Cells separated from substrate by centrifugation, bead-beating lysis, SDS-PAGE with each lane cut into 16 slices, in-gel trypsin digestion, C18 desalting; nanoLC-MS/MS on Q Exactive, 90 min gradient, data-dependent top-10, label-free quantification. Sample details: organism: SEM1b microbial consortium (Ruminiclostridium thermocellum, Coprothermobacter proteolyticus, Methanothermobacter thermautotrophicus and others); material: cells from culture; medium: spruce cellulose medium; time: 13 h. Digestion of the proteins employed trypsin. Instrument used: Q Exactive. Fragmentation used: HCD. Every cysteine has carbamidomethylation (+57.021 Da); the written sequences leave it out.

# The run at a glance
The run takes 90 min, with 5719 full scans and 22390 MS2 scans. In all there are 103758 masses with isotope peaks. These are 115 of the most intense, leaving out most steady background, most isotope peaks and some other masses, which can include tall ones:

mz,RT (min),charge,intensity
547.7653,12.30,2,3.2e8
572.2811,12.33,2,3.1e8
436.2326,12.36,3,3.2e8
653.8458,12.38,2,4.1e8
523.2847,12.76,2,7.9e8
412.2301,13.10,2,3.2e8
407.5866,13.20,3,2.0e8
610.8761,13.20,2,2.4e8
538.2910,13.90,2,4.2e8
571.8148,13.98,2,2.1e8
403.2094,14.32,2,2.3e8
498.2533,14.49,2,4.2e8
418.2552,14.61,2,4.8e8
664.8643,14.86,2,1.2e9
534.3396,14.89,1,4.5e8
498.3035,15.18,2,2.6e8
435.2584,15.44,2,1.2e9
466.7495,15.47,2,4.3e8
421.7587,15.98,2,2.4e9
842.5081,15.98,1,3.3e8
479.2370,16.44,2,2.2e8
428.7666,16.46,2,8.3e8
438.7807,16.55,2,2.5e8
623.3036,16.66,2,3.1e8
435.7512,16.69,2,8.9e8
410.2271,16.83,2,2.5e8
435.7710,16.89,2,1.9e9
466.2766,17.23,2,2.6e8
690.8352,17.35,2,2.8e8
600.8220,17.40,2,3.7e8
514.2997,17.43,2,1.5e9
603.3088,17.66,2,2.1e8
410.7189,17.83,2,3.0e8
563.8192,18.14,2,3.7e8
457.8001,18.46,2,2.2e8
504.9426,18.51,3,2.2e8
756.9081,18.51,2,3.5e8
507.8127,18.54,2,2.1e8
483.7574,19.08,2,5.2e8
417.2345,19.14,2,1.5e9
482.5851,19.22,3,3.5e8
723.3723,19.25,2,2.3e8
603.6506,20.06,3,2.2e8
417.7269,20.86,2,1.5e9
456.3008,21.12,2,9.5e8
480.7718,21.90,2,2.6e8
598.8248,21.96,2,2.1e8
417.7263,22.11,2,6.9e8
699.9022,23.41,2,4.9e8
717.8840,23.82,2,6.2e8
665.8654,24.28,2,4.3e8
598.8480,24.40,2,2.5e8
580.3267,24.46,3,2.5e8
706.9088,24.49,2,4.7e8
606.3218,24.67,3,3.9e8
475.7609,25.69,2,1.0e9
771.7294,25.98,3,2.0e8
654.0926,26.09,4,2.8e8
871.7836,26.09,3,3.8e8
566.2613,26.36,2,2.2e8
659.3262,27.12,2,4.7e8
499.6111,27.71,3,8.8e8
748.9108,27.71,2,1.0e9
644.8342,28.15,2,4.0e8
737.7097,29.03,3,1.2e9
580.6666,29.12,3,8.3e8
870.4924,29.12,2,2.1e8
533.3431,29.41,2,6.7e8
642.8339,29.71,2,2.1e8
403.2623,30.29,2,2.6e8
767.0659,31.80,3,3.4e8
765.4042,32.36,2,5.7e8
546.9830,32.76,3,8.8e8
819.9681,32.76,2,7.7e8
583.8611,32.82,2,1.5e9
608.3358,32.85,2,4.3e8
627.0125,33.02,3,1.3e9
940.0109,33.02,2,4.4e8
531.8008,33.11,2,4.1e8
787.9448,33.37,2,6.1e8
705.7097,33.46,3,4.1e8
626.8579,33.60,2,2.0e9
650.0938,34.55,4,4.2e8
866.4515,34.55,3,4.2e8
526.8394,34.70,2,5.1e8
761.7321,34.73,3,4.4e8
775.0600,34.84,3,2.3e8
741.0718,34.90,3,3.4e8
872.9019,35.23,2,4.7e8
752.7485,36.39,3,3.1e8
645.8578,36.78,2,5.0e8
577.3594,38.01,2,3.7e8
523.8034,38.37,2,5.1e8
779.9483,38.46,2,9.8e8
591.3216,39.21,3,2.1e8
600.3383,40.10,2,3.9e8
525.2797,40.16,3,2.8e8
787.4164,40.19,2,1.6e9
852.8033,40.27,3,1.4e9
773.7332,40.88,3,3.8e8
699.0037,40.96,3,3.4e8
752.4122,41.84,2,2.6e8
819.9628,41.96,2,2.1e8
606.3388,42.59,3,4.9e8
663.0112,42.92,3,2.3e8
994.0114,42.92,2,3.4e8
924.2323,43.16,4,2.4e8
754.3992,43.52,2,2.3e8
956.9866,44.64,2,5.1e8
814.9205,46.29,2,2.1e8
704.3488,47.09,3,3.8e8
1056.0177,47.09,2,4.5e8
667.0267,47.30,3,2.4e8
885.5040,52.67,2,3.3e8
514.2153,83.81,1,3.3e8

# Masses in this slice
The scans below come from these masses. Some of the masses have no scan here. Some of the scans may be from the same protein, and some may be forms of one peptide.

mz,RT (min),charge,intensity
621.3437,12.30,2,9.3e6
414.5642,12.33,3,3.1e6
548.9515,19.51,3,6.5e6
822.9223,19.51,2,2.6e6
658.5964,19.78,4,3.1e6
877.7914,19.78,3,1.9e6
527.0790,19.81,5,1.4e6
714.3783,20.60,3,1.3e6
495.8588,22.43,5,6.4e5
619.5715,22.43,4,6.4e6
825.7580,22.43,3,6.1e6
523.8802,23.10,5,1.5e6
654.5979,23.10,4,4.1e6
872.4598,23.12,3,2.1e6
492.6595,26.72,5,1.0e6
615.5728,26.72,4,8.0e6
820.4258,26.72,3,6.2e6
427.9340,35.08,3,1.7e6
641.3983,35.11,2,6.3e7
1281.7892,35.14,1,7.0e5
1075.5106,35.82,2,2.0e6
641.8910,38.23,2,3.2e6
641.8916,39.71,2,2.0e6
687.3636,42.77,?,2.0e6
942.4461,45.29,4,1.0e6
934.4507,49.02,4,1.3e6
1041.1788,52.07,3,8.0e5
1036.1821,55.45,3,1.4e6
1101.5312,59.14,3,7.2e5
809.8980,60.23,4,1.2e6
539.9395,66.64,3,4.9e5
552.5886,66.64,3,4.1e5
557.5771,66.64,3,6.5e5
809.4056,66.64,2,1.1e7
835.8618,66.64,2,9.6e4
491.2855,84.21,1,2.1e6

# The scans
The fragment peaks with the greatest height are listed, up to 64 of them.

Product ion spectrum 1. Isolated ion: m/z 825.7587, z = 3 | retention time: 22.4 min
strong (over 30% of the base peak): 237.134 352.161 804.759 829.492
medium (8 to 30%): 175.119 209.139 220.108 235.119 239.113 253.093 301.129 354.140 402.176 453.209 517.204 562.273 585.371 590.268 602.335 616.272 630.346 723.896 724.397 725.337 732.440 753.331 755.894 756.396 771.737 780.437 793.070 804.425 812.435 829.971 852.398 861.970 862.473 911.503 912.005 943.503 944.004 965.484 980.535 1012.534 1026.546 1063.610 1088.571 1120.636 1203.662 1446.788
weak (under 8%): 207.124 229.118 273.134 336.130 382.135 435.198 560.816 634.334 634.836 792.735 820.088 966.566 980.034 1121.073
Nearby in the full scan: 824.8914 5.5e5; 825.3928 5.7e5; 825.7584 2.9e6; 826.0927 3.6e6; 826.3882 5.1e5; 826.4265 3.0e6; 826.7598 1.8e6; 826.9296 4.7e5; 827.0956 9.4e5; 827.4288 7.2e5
Sequence: VHDTHYVLGSVM[Oxidation]GPHPFPTIVR (confidence 0.99)
Identified fragments: 175.119 y1, 585.371 y5, 732.440 y6, 829.492 y7, 1063.610 y9, 560.816 y10^2, 634.334 y11^2, 755.894 y14^2, 812.435 y15^2, 861.970 y16^2, 943.503 y17^2, 792.735 y21^3, 237.134 b2, 352.161 b3, 453.209 b4, 590.268 b5, 753.331 b6, 852.398 b7, 965.484 b8, 1203.662 y11-64, 602.335 y11-64^2, 1446.788 y14-64, 723.896 y14-64^2, 780.437 y15-64^2, 829.971 y16-64^2, 911.503 y17-64^2, 435.198 b4-18, 209.139 a2, 562.273 a5, 725.337 a6, 804.425 prec-64^3, 820.088 prec-17^3, 207.124 int. PH-28, 235.119 int. PH, 239.113 int. TH, 253.093 int. HD, 273.134 int. HY-28, 301.129 int. HY, 336.130 int. HDT-18, 354.140 int. HDT, 402.176 int. THY, 517.204 int. DTHY, 634.836 y11^2 M+1, 724.397 y14-64^2 M+1, 756.396 y14^2 M+1, 793.070 y21^3 M+1, 804.759 prec-64^3 M+1, 862.473 y16^2 M+1, 912.005 y17-64^2 M+1, 944.004 y17^2 M+1

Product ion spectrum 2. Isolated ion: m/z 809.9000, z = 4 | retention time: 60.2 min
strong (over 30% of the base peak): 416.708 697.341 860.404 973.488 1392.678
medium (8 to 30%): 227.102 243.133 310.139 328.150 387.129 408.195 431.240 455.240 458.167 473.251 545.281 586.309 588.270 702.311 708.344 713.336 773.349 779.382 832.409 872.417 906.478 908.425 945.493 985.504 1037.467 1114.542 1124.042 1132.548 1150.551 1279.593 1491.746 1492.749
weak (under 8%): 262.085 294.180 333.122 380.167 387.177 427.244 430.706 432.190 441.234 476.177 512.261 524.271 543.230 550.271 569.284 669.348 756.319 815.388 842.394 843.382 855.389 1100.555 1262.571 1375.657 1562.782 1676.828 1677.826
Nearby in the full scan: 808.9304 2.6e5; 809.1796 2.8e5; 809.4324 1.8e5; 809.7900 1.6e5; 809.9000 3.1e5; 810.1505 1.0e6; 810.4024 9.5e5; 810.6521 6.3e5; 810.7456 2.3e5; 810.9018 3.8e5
Sequence: FGIHGGQYIPETLM[Oxidation]NAVIELEEAYNHFK (confidence 0.99)
Identified fragments: 294.180 y2, 431.240 y3, 545.281 y4, 708.344 y5, 779.382 y6, 908.425 y7, 1037.467 y8, 1150.551 y9, 1279.593 y10, 1392.678 y11, 1491.746 y12, 1562.782 y13, 1676.828 y14, 1132.548 y19^2, 455.240 b4, 512.261 b5, 569.284 b6, 697.341 b7, 860.404 b8, 430.706 b8^2, 973.488 b9, 1100.555 b20^2, 1262.571 y10-17, 1375.657 y11-17, 1124.042 y19-17^2, 842.394 b8-18, 843.382 b8-17, 427.244 a4, 669.348 a7, 832.409 a8, 945.493 a9, 227.102 int. PE, 243.133 int. IE, 262.085 int. M[Oxidation]N, 310.139 int. PET-18, 328.150 int. PET, 333.122 int. M[Oxidation]NA, 380.167 int. HGGQ, 432.190 int. M[Oxidation]NAV, 441.234 int. IPET, 588.270 int. PETLM[Oxidation], 702.311 int. PETLM[Oxidation]N, 1492.749 y12 M+1, 1677.826 y14 M+1

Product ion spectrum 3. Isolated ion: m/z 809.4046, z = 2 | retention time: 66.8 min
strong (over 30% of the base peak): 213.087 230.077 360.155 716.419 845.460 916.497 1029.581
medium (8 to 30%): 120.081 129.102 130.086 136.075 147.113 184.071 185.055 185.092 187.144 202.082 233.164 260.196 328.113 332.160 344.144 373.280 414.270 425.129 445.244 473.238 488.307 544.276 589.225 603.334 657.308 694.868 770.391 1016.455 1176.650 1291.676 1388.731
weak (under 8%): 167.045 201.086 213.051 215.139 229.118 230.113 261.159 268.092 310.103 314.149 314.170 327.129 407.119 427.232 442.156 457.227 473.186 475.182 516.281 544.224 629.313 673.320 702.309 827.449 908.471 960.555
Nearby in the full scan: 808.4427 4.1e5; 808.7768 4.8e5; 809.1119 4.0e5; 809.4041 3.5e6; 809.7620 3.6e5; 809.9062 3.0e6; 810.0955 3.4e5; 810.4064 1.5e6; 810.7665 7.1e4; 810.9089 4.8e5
Sequence: NDPDFLAELDDLLK (confidence 0.99)
Identified fragments: 147.113 y1, 260.196 y2, 373.280 y3, 488.307 y4, 603.334 y5, 716.419 y6, 845.460 y7, 916.497 y8, 1029.581 y9, 1176.650 y10, 1291.676 y11, 1388.731 y12, 694.868 y12^2, 230.077 b2, 327.129 b3, 442.156 b4, 589.225 b5, 702.309 b6, 129.102 y1-18, 130.086 y1-17, 827.449 y7-18, 213.051 b2-17, 310.103 b3-17, 425.129 b4-17, 202.082 a2, 185.092 int. DP-28, 201.086 int. AE, 213.087 int. DP, 229.118 int. LD, 233.164 int. FL-28, 261.159 int. FL, 314.170 int. LAE, 328.113 int. DPD, 344.144 int. LDD, 360.155 int. PDF, 457.227 int. LDDL, 473.186 int. ELDD, 473.238 int. PDFL, 475.182 int. DPDF, 544.276 int. PDFLA, 673.320 int. PDFLAE, 120.081 Imm-F

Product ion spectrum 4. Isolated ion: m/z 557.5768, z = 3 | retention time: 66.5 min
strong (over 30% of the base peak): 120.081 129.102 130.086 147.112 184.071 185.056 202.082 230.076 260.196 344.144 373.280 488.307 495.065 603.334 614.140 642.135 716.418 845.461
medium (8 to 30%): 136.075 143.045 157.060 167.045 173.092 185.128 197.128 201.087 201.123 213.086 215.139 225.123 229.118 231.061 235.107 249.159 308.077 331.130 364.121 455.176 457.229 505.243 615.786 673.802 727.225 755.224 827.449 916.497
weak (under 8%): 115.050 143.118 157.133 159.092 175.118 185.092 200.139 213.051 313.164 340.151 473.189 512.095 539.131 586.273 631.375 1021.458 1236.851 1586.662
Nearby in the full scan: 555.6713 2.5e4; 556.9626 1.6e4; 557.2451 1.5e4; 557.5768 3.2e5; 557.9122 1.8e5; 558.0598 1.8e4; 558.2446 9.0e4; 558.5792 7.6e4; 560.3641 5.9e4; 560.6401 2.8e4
Compared with scan 3, the neutral mass is about 52.91 Da heavier. Shared peaks include that scan's y1, y2, y3, y4, y5, y6, y7 and y8. Shifted by that mass: scan 3's b4 to 495.065, b5 to 642.135, b6 to 755.224.
Sequence: NDPDFLAELDDLLK with an iron(III) ion in place of three protons (+52.911 Da); the site is not settled (confidence 0.90)
Identified fragments: 147.112 y1, 260.196 y2, 373.280 y3, 488.307 y4, 603.334 y5, 716.418 y6, 845.461 y7, 916.497 y8, 230.076 b2, 495.065 b4, 642.135 b5, 755.224 b6, 129.102 y1-18, 130.086 y1-17, 827.449 y7-18, 213.051 b2-17, 202.082 a2, 614.140 a5, 727.225 a6, 157.133 int. LA-28, 173.092 int. AE-28, 185.092 int. DP-28, 185.128 int. LA, 201.087 int. AE, 201.123 int. LD-28, 213.086 int. DP, 229.118 int. LD, 231.061 int. DD, 344.144 int. LDD, 457.229 int. LDDL, 473.189 int. ELDD, 120.081 Imm-F

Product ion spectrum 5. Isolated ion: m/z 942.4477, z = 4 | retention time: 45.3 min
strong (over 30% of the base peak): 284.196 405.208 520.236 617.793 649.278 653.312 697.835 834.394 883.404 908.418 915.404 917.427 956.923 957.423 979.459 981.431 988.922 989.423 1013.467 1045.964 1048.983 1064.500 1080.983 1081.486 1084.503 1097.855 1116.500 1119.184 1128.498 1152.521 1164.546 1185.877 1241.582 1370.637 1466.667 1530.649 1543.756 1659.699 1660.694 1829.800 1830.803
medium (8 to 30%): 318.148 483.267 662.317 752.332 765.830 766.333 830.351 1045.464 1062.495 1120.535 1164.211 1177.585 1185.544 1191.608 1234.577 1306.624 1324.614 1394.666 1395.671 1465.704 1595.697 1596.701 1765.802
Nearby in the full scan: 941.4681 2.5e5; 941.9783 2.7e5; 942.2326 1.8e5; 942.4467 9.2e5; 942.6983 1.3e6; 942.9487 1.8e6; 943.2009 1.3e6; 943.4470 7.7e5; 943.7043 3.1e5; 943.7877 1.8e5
Sequence: VIAETGAGQHGVATATAAALM[Oxidation]GLECEIFM[Oxidation]GKEDTER (confidence 0.99)
Identified fragments: 405.208 y3, 520.236 y4, 649.278 y5, 834.394 y7, 981.431 y8, 1128.498 y9, 1241.582 y10, 1530.649 y12, 765.830 y12^2, 1659.699 y13, 830.351 y13^2, 1829.800 y15, 915.404 y15^2, 988.922 y16^2, 1045.464 y17^2, 1080.983 y18^2, 1116.500 y19^2, 1185.544 y34^3, 284.196 b3, 1191.608 b13, 917.427 y8-64, 1064.500 y9-64, 1177.585 y10-64, 1306.624 y11-64, 1595.697 y13-64, 1765.802 y15-64, 883.404 y15-64^2, 956.923 y16-64^2, 1013.467 y17-64^2, 1048.983 y18-64^2, 1084.503 y19-64^2, 318.148 int. LM[Oxidation]G, 766.333 y12^2 M+1, 957.423 y16-64^2 M+1, 989.423 y16^2 M+1, 1045.964 y17^2 M+1, 1081.486 y18^2 M+1, 1185.877 y34^3 M+1, 1596.701 y13-64 M+1, 1660.694 y13 M+1, 1830.803 y15 M+1

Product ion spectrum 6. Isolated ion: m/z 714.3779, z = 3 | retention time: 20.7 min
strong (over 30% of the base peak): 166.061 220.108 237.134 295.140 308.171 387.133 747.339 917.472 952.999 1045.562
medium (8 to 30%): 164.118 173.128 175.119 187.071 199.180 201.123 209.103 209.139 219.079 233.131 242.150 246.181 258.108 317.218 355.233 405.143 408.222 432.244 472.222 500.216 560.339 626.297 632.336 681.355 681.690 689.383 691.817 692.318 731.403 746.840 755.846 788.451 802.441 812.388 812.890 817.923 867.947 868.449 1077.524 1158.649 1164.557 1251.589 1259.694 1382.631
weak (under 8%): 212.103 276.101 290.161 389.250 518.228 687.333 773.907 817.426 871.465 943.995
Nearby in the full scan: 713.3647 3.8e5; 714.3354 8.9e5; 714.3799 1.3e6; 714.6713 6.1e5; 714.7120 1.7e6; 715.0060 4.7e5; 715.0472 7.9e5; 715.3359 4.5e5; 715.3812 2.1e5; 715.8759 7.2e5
Sequence: VHAVTSGTQ[Deamidated]TLKDAVNETLR (confidence 0.95)
Identified fragments: 175.119 y1, 389.250 y3, 632.336 y5, 731.403 y6, 802.441 y7, 917.472 y8, 1045.562 y9, 1158.649 y10, 1259.694 y11, 773.907 y14^2, 817.426 y15^2, 867.947 y16^2, 952.999 y18^2, 681.355 y19^3, 237.134 b2, 308.171 b3, 943.995 y18-18^2, 290.161 b3-18, 209.139 a2, 681.690 y19^3 M+1, 817.923 y15^2 M+1, 868.449 y16^2 M+1

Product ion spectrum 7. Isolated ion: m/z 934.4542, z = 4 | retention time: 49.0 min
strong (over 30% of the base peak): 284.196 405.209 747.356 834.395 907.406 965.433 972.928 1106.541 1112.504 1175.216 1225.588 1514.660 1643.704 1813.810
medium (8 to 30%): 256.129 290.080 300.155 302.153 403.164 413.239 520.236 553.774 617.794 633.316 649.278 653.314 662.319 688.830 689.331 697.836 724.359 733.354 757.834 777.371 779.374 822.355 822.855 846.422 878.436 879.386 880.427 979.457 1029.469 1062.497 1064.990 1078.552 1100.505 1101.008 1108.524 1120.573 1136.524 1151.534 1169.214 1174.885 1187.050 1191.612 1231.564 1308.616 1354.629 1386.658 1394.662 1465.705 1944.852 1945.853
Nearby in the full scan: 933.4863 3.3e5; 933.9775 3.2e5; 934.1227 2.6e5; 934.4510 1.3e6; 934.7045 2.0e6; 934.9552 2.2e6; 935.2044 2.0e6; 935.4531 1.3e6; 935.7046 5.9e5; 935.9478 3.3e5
Compared with scan 5, this peptide measures about 31.97 Da lighter. Recurring here: that scan's b3, b13, y3, y4, y5 and y7. Moved by the same mass, divided by the ion's charge: that scan's y16^2 to 972.928, y17^2 to 1029.469, y18^2 to 1064.990, y19^2 to 1100.505, y34^3 to 1174.885.
Sequence: VIAETGAGQHGVATATAAALMGLECEIFMGKEDTER (confidence 0.99)
Identified fragments: 405.209 y3, 520.236 y4, 649.278 y5, 777.371 y6, 834.395 y7, 965.433 y8, 1112.504 y9, 1225.588 y10, 1354.629 y11, 1514.660 y12, 757.834 y12^2, 1643.704 y13, 822.355 y13^2, 1813.810 y15, 907.406 y15^2, 1944.852 y16, 972.928 y16^2, 1029.469 y17^2, 1064.990 y18^2, 1100.505 y19^2, 1174.885 y34^3, 284.196 b3, 413.239 b4, 1120.573 b12, 1191.612 b13, 724.359 b16-17^2, 290.080 int. EC, 300.155 int. GLE, 302.153 int. LMG, 403.164 int. LEC, 822.855 y13^2 M+1, 1101.008 y19^2 M+1, 1175.216 y34^3 M+1, 1945.853 y16 M+1

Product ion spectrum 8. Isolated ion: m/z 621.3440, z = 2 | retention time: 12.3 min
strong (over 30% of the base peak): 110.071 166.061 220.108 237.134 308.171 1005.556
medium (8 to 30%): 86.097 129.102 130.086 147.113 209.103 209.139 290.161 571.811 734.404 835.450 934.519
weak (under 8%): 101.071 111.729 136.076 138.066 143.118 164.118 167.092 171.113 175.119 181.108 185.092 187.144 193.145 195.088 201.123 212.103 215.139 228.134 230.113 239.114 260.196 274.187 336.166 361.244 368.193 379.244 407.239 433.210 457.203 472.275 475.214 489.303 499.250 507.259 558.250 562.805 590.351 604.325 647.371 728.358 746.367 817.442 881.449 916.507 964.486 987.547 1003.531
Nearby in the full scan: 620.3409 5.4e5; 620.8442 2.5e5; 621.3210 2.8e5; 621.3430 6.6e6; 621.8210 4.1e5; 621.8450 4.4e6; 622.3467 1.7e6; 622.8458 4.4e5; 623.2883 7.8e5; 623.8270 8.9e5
Sequence: VHAVTSGTQTLK (confidence 0.99)
Identified fragments: 147.113 y1, 260.196 y2, 361.244 y3, 489.303 y4, 590.351 y5, 647.371 y6, 734.404 y7, 835.450 y8, 934.519 y9, 1005.556 y10, 571.811 y11^2, 237.134 b2, 308.171 b3, 407.239 b4, 881.449 b9, 129.102 y1-18, 130.086 y1-17, 472.275 y4-17, 817.442 y8-18, 916.507 y9-18, 987.547 y10-18, 562.805 y11-18^2, 290.161 b3-18, 368.193 b8-18^2, 964.486 b10-18, 209.139 a2, 379.244 a4, 143.118 int. AV-28, 171.113 int. AV, 181.108 int. HA-28, 187.144 int. TL-28, 201.123 int. VT, 209.103 int. HA, 212.103 int. TQ-18, 215.139 int. TL, 230.113 int. TQ, 86.097 Imm-L/I, 101.071 Imm-Q, 110.071 Imm-H

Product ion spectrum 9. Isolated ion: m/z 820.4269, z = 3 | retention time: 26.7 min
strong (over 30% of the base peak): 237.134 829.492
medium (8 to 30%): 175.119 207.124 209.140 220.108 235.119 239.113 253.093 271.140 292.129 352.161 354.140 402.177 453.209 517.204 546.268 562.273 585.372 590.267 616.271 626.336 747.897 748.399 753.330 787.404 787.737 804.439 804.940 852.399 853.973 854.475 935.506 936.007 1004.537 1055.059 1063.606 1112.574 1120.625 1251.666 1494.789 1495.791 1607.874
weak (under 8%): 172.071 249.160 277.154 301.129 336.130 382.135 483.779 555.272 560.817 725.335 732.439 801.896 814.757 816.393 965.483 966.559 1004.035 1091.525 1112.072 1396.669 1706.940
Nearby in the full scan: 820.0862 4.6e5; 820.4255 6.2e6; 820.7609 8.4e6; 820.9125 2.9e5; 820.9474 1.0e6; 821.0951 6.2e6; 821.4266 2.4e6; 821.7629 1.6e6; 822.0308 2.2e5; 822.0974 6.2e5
Against scan 1, the neutral mass is about 16.00 Da lighter. Recurring here: scan 1's b7, b8, y1, y5, y6, y7, y9 and y10^2. Moved by the same mass, divided by the ion's charge: scan 1's y11^2 to 626.336, y14^2 to 747.897, y15^2 to 804.439, y16^2 to 853.973, y17^2 to 935.506.
Sequence: VHDTHYVLGSVMGPHPFPTIVR (confidence 0.99)
Identified fragments: 175.119 y1, 585.372 y5, 732.439 y6, 829.492 y7, 966.559 y8, 483.779 y8^2, 1063.606 y9, 1120.625 y10, 560.817 y10^2, 1251.666 y11, 626.336 y11^2, 1494.789 y14, 747.897 y14^2, 1607.874 y15, 804.439 y15^2, 1706.940 y16, 853.973 y16^2, 935.506 y17^2, 1004.035 y18^2, 1112.072 y20^2, 787.404 y21^3, 237.134 b2, 352.161 b3, 453.209 b4, 590.267 b5, 753.330 b6, 852.399 b7, 965.483 b8, 555.272 b10^2, 1396.669 b13, 1091.525 b10-18, 546.268 b10-18^2, 209.140 a2, 562.273 a5, 725.335 a6, 814.757 prec-17^3, 207.124 int. PH-28, 235.119 int. PH, 239.113 int. TH, 253.093 int. HD, 301.129 int. HY, 336.130 int. HDT-18, 354.140 int. HDT, 402.177 int. THY, 517.204 int. DTHY, 748.399 y14^2 M+1, 787.737 y21^3 M+1, 804.940 y15^2 M+1, 854.475 y16^2 M+1, 936.007 y17^2 M+1, 1004.537 y18^2 M+1, 1112.574 y20^2 M+1, 1495.791 y14 M+1

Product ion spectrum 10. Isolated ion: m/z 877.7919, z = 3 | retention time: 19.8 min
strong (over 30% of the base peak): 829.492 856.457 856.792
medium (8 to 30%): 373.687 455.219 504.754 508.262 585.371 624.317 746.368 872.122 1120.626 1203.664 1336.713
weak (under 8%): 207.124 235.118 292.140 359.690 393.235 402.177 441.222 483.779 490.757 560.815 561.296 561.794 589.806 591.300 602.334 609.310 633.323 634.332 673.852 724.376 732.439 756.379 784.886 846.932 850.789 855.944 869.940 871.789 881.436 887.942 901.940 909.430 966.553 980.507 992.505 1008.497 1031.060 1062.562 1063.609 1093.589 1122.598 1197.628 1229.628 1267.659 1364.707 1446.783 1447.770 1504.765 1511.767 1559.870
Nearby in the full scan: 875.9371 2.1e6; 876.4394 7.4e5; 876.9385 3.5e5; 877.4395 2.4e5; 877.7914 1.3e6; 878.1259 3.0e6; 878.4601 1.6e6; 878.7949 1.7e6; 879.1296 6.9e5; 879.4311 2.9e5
Against scan 1, this peptide measures about 156.10 Da heavier. The peaks in common include that scan's y5, y6, y7, y9, y10^2 and y11^2. Moved by the same mass: scan 1's b2 to 393.235 (b3 here), b3 to 508.262 (b4 here), b4 to 609.310 (b5 here), b5 to 746.368 (b6 here), b6 to 909.430 (b7 here).
Sequence: RVHDTHYVLGSVM[Oxidation]GPHPFPTIVR (confidence 0.99)
Identified fragments: 585.371 y5, 732.439 y6, 829.492 y7, 966.553 y8, 483.779 y8^2, 1063.609 y9, 1120.626 y10, 560.815 y10^2, 1267.659 y11, 634.332 y11^2, 1062.562 y19^2, 393.235 b3, 508.262 b4, 609.310 b5, 746.368 b6, 373.687 b6^2, 909.430 b7, 455.219 b7^2, 1008.497 b8, 504.754 b8^2, 561.296 b9^2, 589.806 b10^2, 633.323 b11^2, 1364.707 b12, 756.379 b13^2, 784.886 b14^2, 901.940 b16^2, 1203.664 y11-64, 602.334 y11-64^2, 1446.783 y14-64, 1559.870 y15-64, 1229.628 y22-17^2, 591.300 b5-18, 624.317 b11-18^2, 673.852 b12-18^2, 1504.765 b14-64, 881.436 a7, 980.507 a8, 1336.713 a12, 856.457 prec-64^3, 871.789 prec-18^3, 872.122 prec-17^3, 207.124 int. PH-28, 235.118 int. PH, 292.140 int. GPH, 402.177 int. THY, 561.794 b9^2 M+1, 856.792 prec-64^3 M+1

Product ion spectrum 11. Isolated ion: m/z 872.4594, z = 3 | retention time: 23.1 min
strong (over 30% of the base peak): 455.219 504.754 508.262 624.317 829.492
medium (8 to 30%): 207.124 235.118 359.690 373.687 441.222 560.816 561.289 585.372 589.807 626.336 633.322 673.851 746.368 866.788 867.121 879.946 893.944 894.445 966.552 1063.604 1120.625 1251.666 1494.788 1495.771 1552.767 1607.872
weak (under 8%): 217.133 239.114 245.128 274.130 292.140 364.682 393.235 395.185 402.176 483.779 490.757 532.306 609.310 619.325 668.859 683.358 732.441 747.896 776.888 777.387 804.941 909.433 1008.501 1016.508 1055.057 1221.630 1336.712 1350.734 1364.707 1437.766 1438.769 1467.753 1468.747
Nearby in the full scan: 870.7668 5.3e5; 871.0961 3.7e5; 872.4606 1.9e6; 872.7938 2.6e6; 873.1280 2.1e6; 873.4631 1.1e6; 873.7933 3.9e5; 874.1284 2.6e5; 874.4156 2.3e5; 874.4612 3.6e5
Relative to scan 10, this peptide measures about 16.00 Da lighter. Shared peaks include that scan's y5, y6, y7, y8, y8^2, y9, y10 and y10^2. Shifted by that mass, divided by the ion's charge: scan 10's b14^2 to 776.888, b16^2 to 893.944, y11 to 1251.666, y11^2 to 626.336.
Sequence: RVHDTHYVLGSVMGPHPFPTIVR (confidence 0.99)
Identified fragments: 585.372 y5, 732.441 y6, 829.492 y7, 966.552 y8, 483.779 y8^2, 1063.604 y9, 532.306 y9^2, 1120.625 y10, 560.816 y10^2, 1251.666 y11, 626.336 y11^2, 1350.734 y12, 1437.766 y13, 1494.788 y14, 747.896 y14^2, 1607.872 y15, 393.235 b3, 508.262 b4, 609.310 b5, 746.368 b6, 373.687 b6^2, 909.433 b7, 455.219 b7^2, 1008.501 b8, 504.754 b8^2, 589.807 b10^2, 633.322 b11^2, 1364.707 b12, 1552.767 b14, 776.888 b14^2, 893.944 b16^2, 1221.630 y22-17^2, 364.682 b6-18^2, 624.317 b11-18^2, 673.851 b12-18^2, 1336.712 a12, 866.788 prec-17^3, 207.124 int. PH-28, 217.133 int. PF-28, 235.118 int. PH, 239.114 int. TH, 245.128 int. PF, 292.140 int. GPH, 402.176 int. THY, 777.387 b14^2 M+1, 867.121 prec-17^3 M+1, 894.445 b16^2 M+1, 1438.769 y13 M+1

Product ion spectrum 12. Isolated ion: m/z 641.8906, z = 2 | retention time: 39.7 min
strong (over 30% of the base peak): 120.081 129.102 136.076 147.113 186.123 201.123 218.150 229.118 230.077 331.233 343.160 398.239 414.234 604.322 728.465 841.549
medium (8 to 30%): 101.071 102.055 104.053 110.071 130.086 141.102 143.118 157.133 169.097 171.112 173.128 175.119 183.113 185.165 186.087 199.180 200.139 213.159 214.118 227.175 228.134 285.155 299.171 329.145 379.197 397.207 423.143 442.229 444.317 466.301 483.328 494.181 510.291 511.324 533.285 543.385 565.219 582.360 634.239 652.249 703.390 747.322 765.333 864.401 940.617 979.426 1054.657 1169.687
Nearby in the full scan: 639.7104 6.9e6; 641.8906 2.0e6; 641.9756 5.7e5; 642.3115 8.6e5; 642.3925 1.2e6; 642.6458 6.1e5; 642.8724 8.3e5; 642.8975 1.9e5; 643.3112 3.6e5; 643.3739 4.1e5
Sequence: IN[Deamidated]NVLGQVLLAK (confidence 0.98)
Identified fragments: 147.113 y1, 218.150 y2, 331.233 y3, 444.317 y4, 543.385 y5, 728.465 y7, 841.549 y8, 940.617 y9, 1054.657 y10, 1169.687 y11, 229.118 b2, 343.160 b3, 442.229 b4, 129.102 y1-18, 130.086 y1-17, 200.139 y2-18, 201.123 a2, 414.234 a4, 285.155 int. GQV, 299.171 int. LGQ, 329.145 int. N[Deamidated]NV, 398.239 int. VLGQ, 101.071 Imm-Q

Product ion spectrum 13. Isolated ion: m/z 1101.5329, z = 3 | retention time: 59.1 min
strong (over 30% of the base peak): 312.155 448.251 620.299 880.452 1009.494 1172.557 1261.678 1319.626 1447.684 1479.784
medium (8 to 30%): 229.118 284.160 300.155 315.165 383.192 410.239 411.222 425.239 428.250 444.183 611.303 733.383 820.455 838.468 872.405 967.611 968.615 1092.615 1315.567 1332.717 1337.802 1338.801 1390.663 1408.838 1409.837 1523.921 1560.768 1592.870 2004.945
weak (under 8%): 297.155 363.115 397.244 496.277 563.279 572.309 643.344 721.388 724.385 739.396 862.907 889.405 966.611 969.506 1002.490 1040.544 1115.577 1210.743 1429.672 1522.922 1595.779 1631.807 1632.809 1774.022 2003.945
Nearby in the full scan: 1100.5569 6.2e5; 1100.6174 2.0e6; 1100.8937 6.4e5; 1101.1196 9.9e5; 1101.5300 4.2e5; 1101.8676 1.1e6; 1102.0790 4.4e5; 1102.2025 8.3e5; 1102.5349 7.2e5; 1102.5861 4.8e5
Sequence: EGKLPDVVMACVGGGSNAIGAFYEFIGDSSVR (confidence 0.99)
Identified fragments: 448.251 y4, 563.279 y5, 620.299 y6, 733.383 y7, 880.452 y8, 1009.494 y9, 1172.557 y10, 1319.626 y11, 1390.663 y12, 1447.684 y13, 1560.768 y14, 1631.807 y15, 2003.945 y20, 315.165 b3, 428.250 b4, 739.396 b7, 838.468 b8, 969.506 b9, 1040.544 b10, 1429.672 y13-18, 297.155 b3-18, 410.239 b4-18, 411.222 b4-17, 312.155 b6-17^2, 721.388 b7-18, 820.455 b8-18, 862.907 b18-18^2, 363.115 int. MAC, 425.239 int. LPDV, 1632.809 y15 M+1, 2004.945 y20 M+1

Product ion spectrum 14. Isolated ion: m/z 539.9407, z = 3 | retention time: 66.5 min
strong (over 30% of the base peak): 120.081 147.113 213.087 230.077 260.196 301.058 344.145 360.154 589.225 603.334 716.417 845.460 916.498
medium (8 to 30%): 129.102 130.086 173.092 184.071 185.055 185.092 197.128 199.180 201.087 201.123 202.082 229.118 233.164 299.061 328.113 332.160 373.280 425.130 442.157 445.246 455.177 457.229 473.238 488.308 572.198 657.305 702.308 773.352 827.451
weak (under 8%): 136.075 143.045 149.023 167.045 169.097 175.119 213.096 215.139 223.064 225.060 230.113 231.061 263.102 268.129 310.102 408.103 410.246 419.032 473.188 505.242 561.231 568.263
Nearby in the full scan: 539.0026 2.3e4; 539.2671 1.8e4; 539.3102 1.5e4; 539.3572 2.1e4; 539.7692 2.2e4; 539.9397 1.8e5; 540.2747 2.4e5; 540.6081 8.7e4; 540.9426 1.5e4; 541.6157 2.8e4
Same neutral mass as scan 3, in a different charge state and at about the same time. The peaks in common include that scan's y1, y2, y3, y4, y5, y6, y7 and y8.
Sequence: NDPDFLAELDDLLK (confidence 0.99)
Identified fragments: 147.113 y1, 260.196 y2, 373.280 y3, 488.308 y4, 603.334 y5, 716.417 y6, 845.460 y7, 916.498 y8, 230.077 b2, 442.157 b4, 589.225 b5, 702.308 b6, 773.352 b7, 129.102 y1-18, 130.086 y1-17, 827.451 y7-18, 310.102 b3-17, 425.130 b4-17, 572.198 b5-17, 202.082 a2, 561.231 a5, 173.092 int. AE-28, 185.092 int. DP-28, 201.087 int. AE, 201.123 int. LD-28, 213.087 int. DP, 229.118 int. LD, 231.061 int. DD, 263.102 int. DF, 328.113 int. DPD, 344.145 int. LDD, 360.154 int. PDF, 457.229 int. LDDL, 473.188 int. ELDD, 473.238 int. PDFL, 120.081 Imm-F

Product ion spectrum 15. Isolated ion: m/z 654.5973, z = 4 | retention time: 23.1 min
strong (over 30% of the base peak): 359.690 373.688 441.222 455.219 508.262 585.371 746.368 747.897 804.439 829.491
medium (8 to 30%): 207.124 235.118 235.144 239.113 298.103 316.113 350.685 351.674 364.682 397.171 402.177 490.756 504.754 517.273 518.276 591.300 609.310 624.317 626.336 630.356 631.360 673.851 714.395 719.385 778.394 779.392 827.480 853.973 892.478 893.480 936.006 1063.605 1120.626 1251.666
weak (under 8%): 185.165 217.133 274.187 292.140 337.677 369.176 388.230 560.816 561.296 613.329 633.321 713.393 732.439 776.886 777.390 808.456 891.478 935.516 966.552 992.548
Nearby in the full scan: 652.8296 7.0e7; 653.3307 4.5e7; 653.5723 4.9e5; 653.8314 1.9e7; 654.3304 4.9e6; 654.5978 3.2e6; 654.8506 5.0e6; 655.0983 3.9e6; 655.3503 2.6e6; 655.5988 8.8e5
The same neutral mass as scan 11, at another charge and at about the same time. Recurring here: scan 11's y7, y8, y9, y10, y10^2, y11, y11^2 and y14^2.
Sequence: RVHDTHYVLGSVMGPHPFPTIVR (confidence 0.99)
Identified fragments: 274.187 y2, 585.371 y5, 732.439 y6, 829.491 y7, 966.552 y8, 1063.605 y9, 1120.626 y10, 560.816 y10^2, 1251.666 y11, 626.336 y11^2, 719.385 y13^2, 747.897 y14^2, 804.439 y15^2, 853.973 y16^2, 508.262 b4, 609.310 b5, 746.368 b6, 373.688 b6^2, 455.219 b7^2, 504.754 b8^2, 561.296 b9^2, 633.321 b11^2, 776.886 b14^2, 591.300 b5-18, 364.682 b6-18^2, 624.317 b11-18^2, 673.851 b12-18^2, 207.124 int. PH-28, 235.118 int. PH, 239.113 int. TH, 292.140 int. GPH, 402.177 int. THY, 777.390 b14^2 M+1

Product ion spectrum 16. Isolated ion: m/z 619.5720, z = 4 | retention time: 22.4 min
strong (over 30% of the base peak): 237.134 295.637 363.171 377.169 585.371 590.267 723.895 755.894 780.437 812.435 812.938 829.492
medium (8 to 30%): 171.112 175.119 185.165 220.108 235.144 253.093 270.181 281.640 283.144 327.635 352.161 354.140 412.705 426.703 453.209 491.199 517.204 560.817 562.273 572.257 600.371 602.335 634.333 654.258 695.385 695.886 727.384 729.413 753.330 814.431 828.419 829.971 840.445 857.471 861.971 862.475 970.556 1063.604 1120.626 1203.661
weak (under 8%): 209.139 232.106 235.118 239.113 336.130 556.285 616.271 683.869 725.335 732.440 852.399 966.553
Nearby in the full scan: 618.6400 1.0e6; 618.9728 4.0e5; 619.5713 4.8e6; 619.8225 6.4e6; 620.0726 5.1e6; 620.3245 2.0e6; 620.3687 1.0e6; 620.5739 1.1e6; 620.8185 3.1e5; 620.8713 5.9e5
The same neutral mass as scan 1, in a different charge state and at about the same time. The peaks in common include scan 1's y6, y7, y9, y10^2, y11^2, y14^2, y15^2 and y16^2.
Sequence: VHDTHYVLGSVM[Oxidation]GPHPFPTIVR (confidence 0.99)
Identified fragments: 175.119 y1, 585.371 y5, 732.440 y6, 829.492 y7, 966.553 y8, 1063.604 y9, 1120.626 y10, 560.817 y10^2, 634.333 y11^2, 683.869 y12^2, 727.384 y13^2, 755.894 y14^2, 812.435 y15^2, 861.971 y16^2, 237.134 b2, 352.161 b3, 453.209 b4, 590.267 b5, 295.637 b5^2, 753.330 b6, 377.169 b6^2, 852.399 b7, 426.703 b7^2, 1203.661 y11-64, 602.335 y11-64^2, 695.385 y13-64^2, 723.895 y14-64^2, 780.437 y15-64^2, 829.971 y16-64^2, 572.257 b5-18, 209.139 a2, 562.273 a5, 725.335 a6, 171.112 int. LG, 235.118 int. PH, 239.113 int. TH, 253.093 int. HD, 270.181 int. VLG, 336.130 int. HDT-18, 354.140 int. HDT, 491.199 int. HDTH, 517.204 int. DTHY, 695.886 y13-64^2 M+1, 812.938 y15^2 M+1, 862.475 y16^2 M+1

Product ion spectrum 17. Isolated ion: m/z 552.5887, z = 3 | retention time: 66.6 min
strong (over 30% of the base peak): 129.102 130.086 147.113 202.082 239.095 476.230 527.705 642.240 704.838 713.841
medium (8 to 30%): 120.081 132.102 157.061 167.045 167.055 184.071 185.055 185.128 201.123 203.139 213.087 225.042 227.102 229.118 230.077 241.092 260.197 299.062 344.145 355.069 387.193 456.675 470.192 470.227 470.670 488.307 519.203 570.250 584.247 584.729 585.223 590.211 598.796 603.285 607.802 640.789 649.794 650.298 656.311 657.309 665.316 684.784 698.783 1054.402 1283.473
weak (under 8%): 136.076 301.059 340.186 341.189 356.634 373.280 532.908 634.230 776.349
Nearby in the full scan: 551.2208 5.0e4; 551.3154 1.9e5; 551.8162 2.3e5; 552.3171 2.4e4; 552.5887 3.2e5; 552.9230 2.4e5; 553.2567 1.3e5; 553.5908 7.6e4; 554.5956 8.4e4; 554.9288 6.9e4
Relative to scan 14, the neutral mass is about 37.94 Da heavier. Recurring here: scan 14's b2, y1, y2, y3 and y4.
Sequence: NDPDFLAELDDLLK with a calcium ion in place of two protons (+37.947 Da); the site is not settled (confidence 0.90)
Identified fragments: 147.113 y1, 260.197 y2, 373.280 y3, 488.307 y4, 607.802 y10^2, 665.316 y11^2, 713.841 y12^2, 476.230 y12^3, 230.077 b2, 1283.473 b11, 129.102 y1-18, 130.086 y1-17, 598.796 y10-18^2, 656.311 y11-18^2, 704.838 y12-18^2, 202.082 a2, 344.145 int. LDD, 120.081 Imm-F

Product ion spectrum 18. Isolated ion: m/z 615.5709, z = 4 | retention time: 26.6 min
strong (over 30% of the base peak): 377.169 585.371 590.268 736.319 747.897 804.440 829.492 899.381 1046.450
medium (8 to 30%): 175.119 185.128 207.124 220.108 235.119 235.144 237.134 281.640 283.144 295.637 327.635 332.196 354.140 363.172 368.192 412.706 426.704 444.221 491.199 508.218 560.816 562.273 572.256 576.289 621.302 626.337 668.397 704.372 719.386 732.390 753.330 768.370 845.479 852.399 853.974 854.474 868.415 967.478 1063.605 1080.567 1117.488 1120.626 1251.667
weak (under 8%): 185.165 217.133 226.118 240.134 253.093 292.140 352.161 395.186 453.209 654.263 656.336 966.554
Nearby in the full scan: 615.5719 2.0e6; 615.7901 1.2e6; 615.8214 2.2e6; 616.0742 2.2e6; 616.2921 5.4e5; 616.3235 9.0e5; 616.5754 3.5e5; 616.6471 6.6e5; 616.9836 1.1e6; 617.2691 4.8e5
Same neutral mass as scan 9, at another charge and at about the same time. The peaks in common include that scan's y9, y10, y10^2, y11, y11^2, y14^2, y15^2 and y16^2.
Sequence: VHDTHYVLGSVMGPHPFPTIVR (confidence 0.99)
Identified fragments: 175.119 y1, 585.371 y5, 829.492 y7, 966.554 y8, 1063.605 y9, 1120.626 y10, 560.816 y10^2, 1251.667 y11, 626.337 y11^2, 719.386 y13^2, 747.897 y14^2, 804.440 y15^2, 853.974 y16^2, 237.134 b2, 352.161 b3, 453.209 b4, 590.268 b5, 295.637 b5^2, 753.330 b6, 377.169 b6^2, 852.399 b7, 426.704 b7^2, 572.256 b5-18, 562.273 a5, 207.124 int. PH-28, 235.119 int. PH, 253.093 int. HD, 292.140 int. GPH, 354.140 int. HDT, 491.199 int. HDTH, 576.289 int. PHPFP, 854.474 y16^2 M+1

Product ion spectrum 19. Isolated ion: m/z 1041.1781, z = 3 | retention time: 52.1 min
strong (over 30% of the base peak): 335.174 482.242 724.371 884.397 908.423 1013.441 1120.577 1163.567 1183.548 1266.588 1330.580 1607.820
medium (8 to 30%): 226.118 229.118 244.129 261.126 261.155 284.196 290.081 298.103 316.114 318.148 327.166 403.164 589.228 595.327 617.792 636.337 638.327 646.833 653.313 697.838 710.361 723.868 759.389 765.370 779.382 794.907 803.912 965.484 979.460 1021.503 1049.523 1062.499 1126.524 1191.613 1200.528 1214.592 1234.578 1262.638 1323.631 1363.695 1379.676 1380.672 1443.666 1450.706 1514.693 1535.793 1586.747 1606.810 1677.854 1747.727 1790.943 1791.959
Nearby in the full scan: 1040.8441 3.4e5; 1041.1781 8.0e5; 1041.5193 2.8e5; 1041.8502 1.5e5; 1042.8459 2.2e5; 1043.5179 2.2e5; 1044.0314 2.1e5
Sequence: VIAETGAGQHGVATATAAALM[Oxidation]GLECEIFMGK with an M+1 precursor (confidence 0.99)
Identified fragments: 335.174 y3, 482.242 y4, 595.327 y5, 724.371 y6, 884.397 y7, 1013.441 y8, 1126.524 y9, 1183.548 y10, 1330.580 y11, 1443.666 y12, 1514.693 y13, 284.196 b3, 1021.503 b11, 1120.577 b12, 1191.613 b13, 646.833 b14^2, 1363.695 b15, 1535.793 b17, 1606.810 b18, 803.912 b18^2, 1677.854 b19, 1790.943 b20, 318.148 y3-17, 1266.588 y11-64, 1379.676 y12-64, 1450.706 y13-64, 723.868 b16-18^2, 759.389 b17-18^2, 794.907 b18-18^2, 226.118 int. ATA-18, 244.129 int. ATA, 261.126 int. LM[Oxidation], 290.081 int. EC, 403.164 int. LEC, 1380.672 y12-64 M+1, 1607.820 b18 M+1, 1791.959 b20 M+1

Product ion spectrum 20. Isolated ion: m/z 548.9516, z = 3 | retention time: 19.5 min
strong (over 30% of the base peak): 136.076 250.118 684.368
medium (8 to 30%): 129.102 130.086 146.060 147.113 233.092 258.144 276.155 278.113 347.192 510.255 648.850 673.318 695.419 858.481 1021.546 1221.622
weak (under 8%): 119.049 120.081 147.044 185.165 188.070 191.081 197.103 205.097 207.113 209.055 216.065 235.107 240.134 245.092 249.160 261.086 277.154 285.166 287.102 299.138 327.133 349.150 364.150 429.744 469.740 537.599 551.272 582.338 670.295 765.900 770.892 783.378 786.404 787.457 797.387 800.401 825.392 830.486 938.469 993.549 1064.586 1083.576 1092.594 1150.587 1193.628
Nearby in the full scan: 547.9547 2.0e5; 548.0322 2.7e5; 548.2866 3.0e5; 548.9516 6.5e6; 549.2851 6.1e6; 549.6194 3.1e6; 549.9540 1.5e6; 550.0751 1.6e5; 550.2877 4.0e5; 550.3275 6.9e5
Sequence: NYAGRPSLLYYAEK (confidence 0.99)
Identified fragments: 147.113 y1, 276.155 y2, 347.192 y3, 510.255 y4, 673.318 y5, 786.404 y6, 1083.576 y9, 648.850 y11^2, 684.368 y12^2, 765.900 y13^2, 278.113 b2, 349.150 b3, 129.102 y1-18, 130.086 y1-17, 258.144 y2-18, 261.086 b2-17, 250.118 a2, 207.113 int. YA-28, 235.107 int. YA, 249.160 int. LY-28, 277.154 int. LY, 285.166 int. AGR, 299.138 int. YY-28, 327.133 int. YY, 364.150 int. YAE, 136.076 Imm-Y

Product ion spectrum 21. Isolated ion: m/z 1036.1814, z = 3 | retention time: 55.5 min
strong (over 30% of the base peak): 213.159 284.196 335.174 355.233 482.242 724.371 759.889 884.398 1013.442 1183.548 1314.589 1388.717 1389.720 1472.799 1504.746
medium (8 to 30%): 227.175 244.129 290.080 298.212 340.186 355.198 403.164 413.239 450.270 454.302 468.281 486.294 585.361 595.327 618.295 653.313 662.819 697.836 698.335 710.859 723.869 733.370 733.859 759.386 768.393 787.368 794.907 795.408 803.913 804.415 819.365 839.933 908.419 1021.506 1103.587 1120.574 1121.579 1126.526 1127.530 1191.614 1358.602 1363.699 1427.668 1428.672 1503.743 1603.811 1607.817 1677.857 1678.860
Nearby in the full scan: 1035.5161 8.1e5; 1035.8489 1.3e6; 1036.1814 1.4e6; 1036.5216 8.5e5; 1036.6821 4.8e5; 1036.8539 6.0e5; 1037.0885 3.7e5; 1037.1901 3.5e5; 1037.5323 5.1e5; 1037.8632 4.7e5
Sequence: VIAETGAGQHGVATATAAALMGLECEIFMGK with an M+2 precursor (confidence 0.99)
Identified fragments: 335.174 y3, 482.242 y4, 595.327 y5, 724.371 y6, 884.398 y7, 1013.442 y8, 1126.526 y9, 1183.548 y10, 1314.589 y11, 1427.668 y12, 213.159 b2, 284.196 b3, 413.239 b4, 1021.506 b11, 1120.574 b12, 1191.614 b13, 1363.699 b15, 768.393 b17^2, 803.913 b18^2, 1677.857 b19, 723.869 b16-18^2, 759.386 b17-18^2, 794.907 b18-18^2, 244.129 int. ATA, 290.080 int. EC, 403.164 int. LEC, 759.889 b17-18^2 M+1, 795.408 b18-18^2 M+1, 804.415 b18^2 M+1, 1121.579 b12 M+1, 1127.530 y9 M+1, 1428.672 y12 M+1, 1678.860 b19 M+1

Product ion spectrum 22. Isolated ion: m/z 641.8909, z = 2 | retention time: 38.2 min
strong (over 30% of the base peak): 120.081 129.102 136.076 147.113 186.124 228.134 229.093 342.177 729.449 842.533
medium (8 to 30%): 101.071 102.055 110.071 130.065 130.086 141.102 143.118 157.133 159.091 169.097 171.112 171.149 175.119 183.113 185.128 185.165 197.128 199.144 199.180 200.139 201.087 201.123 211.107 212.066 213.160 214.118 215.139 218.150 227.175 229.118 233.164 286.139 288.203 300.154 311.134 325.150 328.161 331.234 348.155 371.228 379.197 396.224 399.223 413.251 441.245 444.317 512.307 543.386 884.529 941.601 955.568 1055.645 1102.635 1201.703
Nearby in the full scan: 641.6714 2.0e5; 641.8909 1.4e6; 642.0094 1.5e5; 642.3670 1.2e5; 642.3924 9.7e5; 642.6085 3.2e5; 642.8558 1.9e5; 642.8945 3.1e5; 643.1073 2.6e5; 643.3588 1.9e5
Same precursor as scan 12, but 2 min earlier. A modification may sit on another residue here, which would move the fragments between the two sites. The peaks in common include that scan's y1, y2, y3, y4 and y5.
Sequence: INNVLGQ[Deamidated]VLLAK (confidence 0.98)
Identified fragments: 147.113 y1, 218.150 y2, 331.234 y3, 444.317 y4, 543.386 y5, 729.449 y7, 842.533 y8, 941.601 y9, 1055.645 y10, 228.134 b2, 342.177 b3, 441.245 b4, 129.102 y1-18, 130.086 y1-17, 201.123 y2-17, 211.107 b2-17, 325.150 b3-17, 200.139 a2, 413.251 a4, 143.118 int. LG-28, 157.133 int. LA-28, 171.112 int. LG, 185.128 int. LA, 185.165 int. VL-28, 186.124 int. NV-28, 199.180 int. LL-28, 213.160 int. VL, 214.118 int. NV, 227.175 int. LL, 229.093 int. NN, 229.118 int. Q[Deamidated]V, 286.139 int. GQ[Deamidated]V, 300.154 int. LGQ[Deamidated], 328.161 int. NNV, 399.223 int. VLGQ[Deamidated]

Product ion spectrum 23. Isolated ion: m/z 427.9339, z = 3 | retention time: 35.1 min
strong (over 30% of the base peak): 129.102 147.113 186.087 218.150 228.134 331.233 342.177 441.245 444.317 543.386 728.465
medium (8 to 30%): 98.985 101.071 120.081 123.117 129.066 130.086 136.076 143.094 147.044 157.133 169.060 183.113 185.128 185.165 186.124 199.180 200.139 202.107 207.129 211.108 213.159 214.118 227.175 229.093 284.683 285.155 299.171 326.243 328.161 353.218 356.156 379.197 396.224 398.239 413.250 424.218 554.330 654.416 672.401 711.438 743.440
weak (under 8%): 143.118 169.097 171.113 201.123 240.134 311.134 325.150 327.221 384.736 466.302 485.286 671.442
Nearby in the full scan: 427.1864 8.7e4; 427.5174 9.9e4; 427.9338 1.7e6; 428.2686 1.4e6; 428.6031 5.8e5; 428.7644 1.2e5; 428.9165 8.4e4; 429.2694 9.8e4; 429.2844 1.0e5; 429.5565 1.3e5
Against scan 12, the neutral mass is about 0.99 Da lighter. Shared peaks include that scan's y1, y2, y3, y4, y5 and y7. Moved by the same mass: that scan's b2 to 228.134, b3 to 342.177, b4 to 441.245.
Sequence: INNVLGQVLLAK (confidence 0.99)
Identified fragments: 147.113 y1, 218.150 y2, 331.233 y3, 444.317 y4, 543.386 y5, 671.442 y6, 728.465 y7, 228.134 b2, 342.177 b3, 441.245 b4, 554.330 b5, 129.102 y1-18, 130.086 y1-17, 201.123 y2-17, 654.416 y6-17, 711.438 y7-17, 211.108 b2-17, 325.150 b3-17, 424.218 b4-17, 200.139 a2, 413.250 a4, 143.118 int. LG-28, 157.133 int. LA-28, 171.113 int. LG, 185.128 int. LA, 185.165 int. VL-28, 186.087 int. GQ, 186.124 int. NV-28, 199.180 int. LL-28, 213.159 int. VL, 214.118 int. NV, 227.175 int. LL, 229.093 int. NN, 285.155 int. GQV, 299.171 int. LGQ, 326.243 int. VLL, 328.161 int. NNV, 398.239 int. VLGQ, 101.071 Imm-Q

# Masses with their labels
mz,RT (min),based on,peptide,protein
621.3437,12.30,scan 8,VHAVTSGTQTLK,trpB
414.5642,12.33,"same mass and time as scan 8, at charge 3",VHAVTSGTQTLK,trpB
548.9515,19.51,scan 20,NYAGRPSLLYYAEK,trpB
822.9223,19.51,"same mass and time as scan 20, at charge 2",NYAGRPSLLYYAEK,trpB
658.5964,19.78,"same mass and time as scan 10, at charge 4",RVHDTHYVLGSVM[Oxidation]GPHPFPTIVR,trpB
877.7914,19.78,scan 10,RVHDTHYVLGSVM[Oxidation]GPHPFPTIVR,trpB
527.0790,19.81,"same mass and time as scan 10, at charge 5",RVHDTHYVLGSVM[Oxidation]GPHPFPTIVR,trpB
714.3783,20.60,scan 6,VHAVTSGTQ[Deamidated]TLKDAVNETLR,trpB
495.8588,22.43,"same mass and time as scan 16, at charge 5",VHDTHYVLGSVM[Oxidation]GPHPFPTIVR,trpB
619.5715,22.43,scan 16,VHDTHYVLGSVM[Oxidation]GPHPFPTIVR,trpB
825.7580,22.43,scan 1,VHDTHYVLGSVM[Oxidation]GPHPFPTIVR,trpB
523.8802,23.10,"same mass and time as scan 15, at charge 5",RVHDTHYVLGSVMGPHPFPTIVR,trpB
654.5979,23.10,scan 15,RVHDTHYVLGSVMGPHPFPTIVR,trpB
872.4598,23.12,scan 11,RVHDTHYVLGSVMGPHPFPTIVR,trpB
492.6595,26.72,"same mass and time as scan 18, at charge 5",VHDTHYVLGSVMGPHPFPTIVR,trpB
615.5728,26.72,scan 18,VHDTHYVLGSVMGPHPFPTIVR,trpB
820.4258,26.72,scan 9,VHDTHYVLGSVMGPHPFPTIVR,trpB
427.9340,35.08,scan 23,INNVLGQVLLAK,trpB
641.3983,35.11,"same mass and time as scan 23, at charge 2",INNVLGQVLLAK,trpB
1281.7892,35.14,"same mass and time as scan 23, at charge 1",INNVLGQVLLAK,trpB
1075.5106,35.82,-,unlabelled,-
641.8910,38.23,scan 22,INNVLGQ[Deamidated]VLLAK,trpB
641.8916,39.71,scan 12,IN[Deamidated]NVLGQVLLAK,trpB
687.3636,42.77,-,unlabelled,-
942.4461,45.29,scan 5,VIAETGAGQHGVATATAAALM[Oxidation]GLECEIFM[Oxidation]GKEDTER,trpB
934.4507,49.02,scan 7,VIAETGAGQHGVATATAAALMGLECEIFMGKEDTER,trpB
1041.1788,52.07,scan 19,VIAETGAGQHGVATATAAALM[Oxidation]GLECEIFMGK with an M+1 precursor,trpB
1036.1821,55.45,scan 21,VIAETGAGQHGVATATAAALMGLECEIFMGK with an M+2 precursor,trpB
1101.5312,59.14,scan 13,EGKLPDVVMACVGGGSNAIGAFYEFIGDSSVR,trpB
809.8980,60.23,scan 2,FGIHGGQYIPETLM[Oxidation]NAVIELEEAYNHFK,trpB
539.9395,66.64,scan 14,NDPDFLAELDDLLK,trpB
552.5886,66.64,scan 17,"NDPDFLAELDDLLK and a calcium ion in place of two protons (+37.947 Da), position not fixed by the fragments",trpB
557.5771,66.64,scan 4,"NDPDFLAELDDLLK and an iron(III) ion in place of three protons (+52.911 Da), position not fixed by the fragments",trpB
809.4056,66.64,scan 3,NDPDFLAELDDLLK,trpB
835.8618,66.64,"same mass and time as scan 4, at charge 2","NDPDFLAELDDLLK plus an iron(III) ion in place of three protons (+52.911 Da), site not determined",trpB
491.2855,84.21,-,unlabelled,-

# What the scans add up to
- Scans 1, 2, 3, 4, 5, 6, 7, 8, 9, 10, 11, 12, 13, 14, 15, 16, 17, 18, 19, 20, 21, 22 and 23: 11 peptides of Tryptophan synthase beta chain (trpB, A3DFB4, Acetivibrio thermocellus). These scans cover residues 6-61, 86-97, 104-139, 154-173, 178-200 and 218-249 of its 394 residues.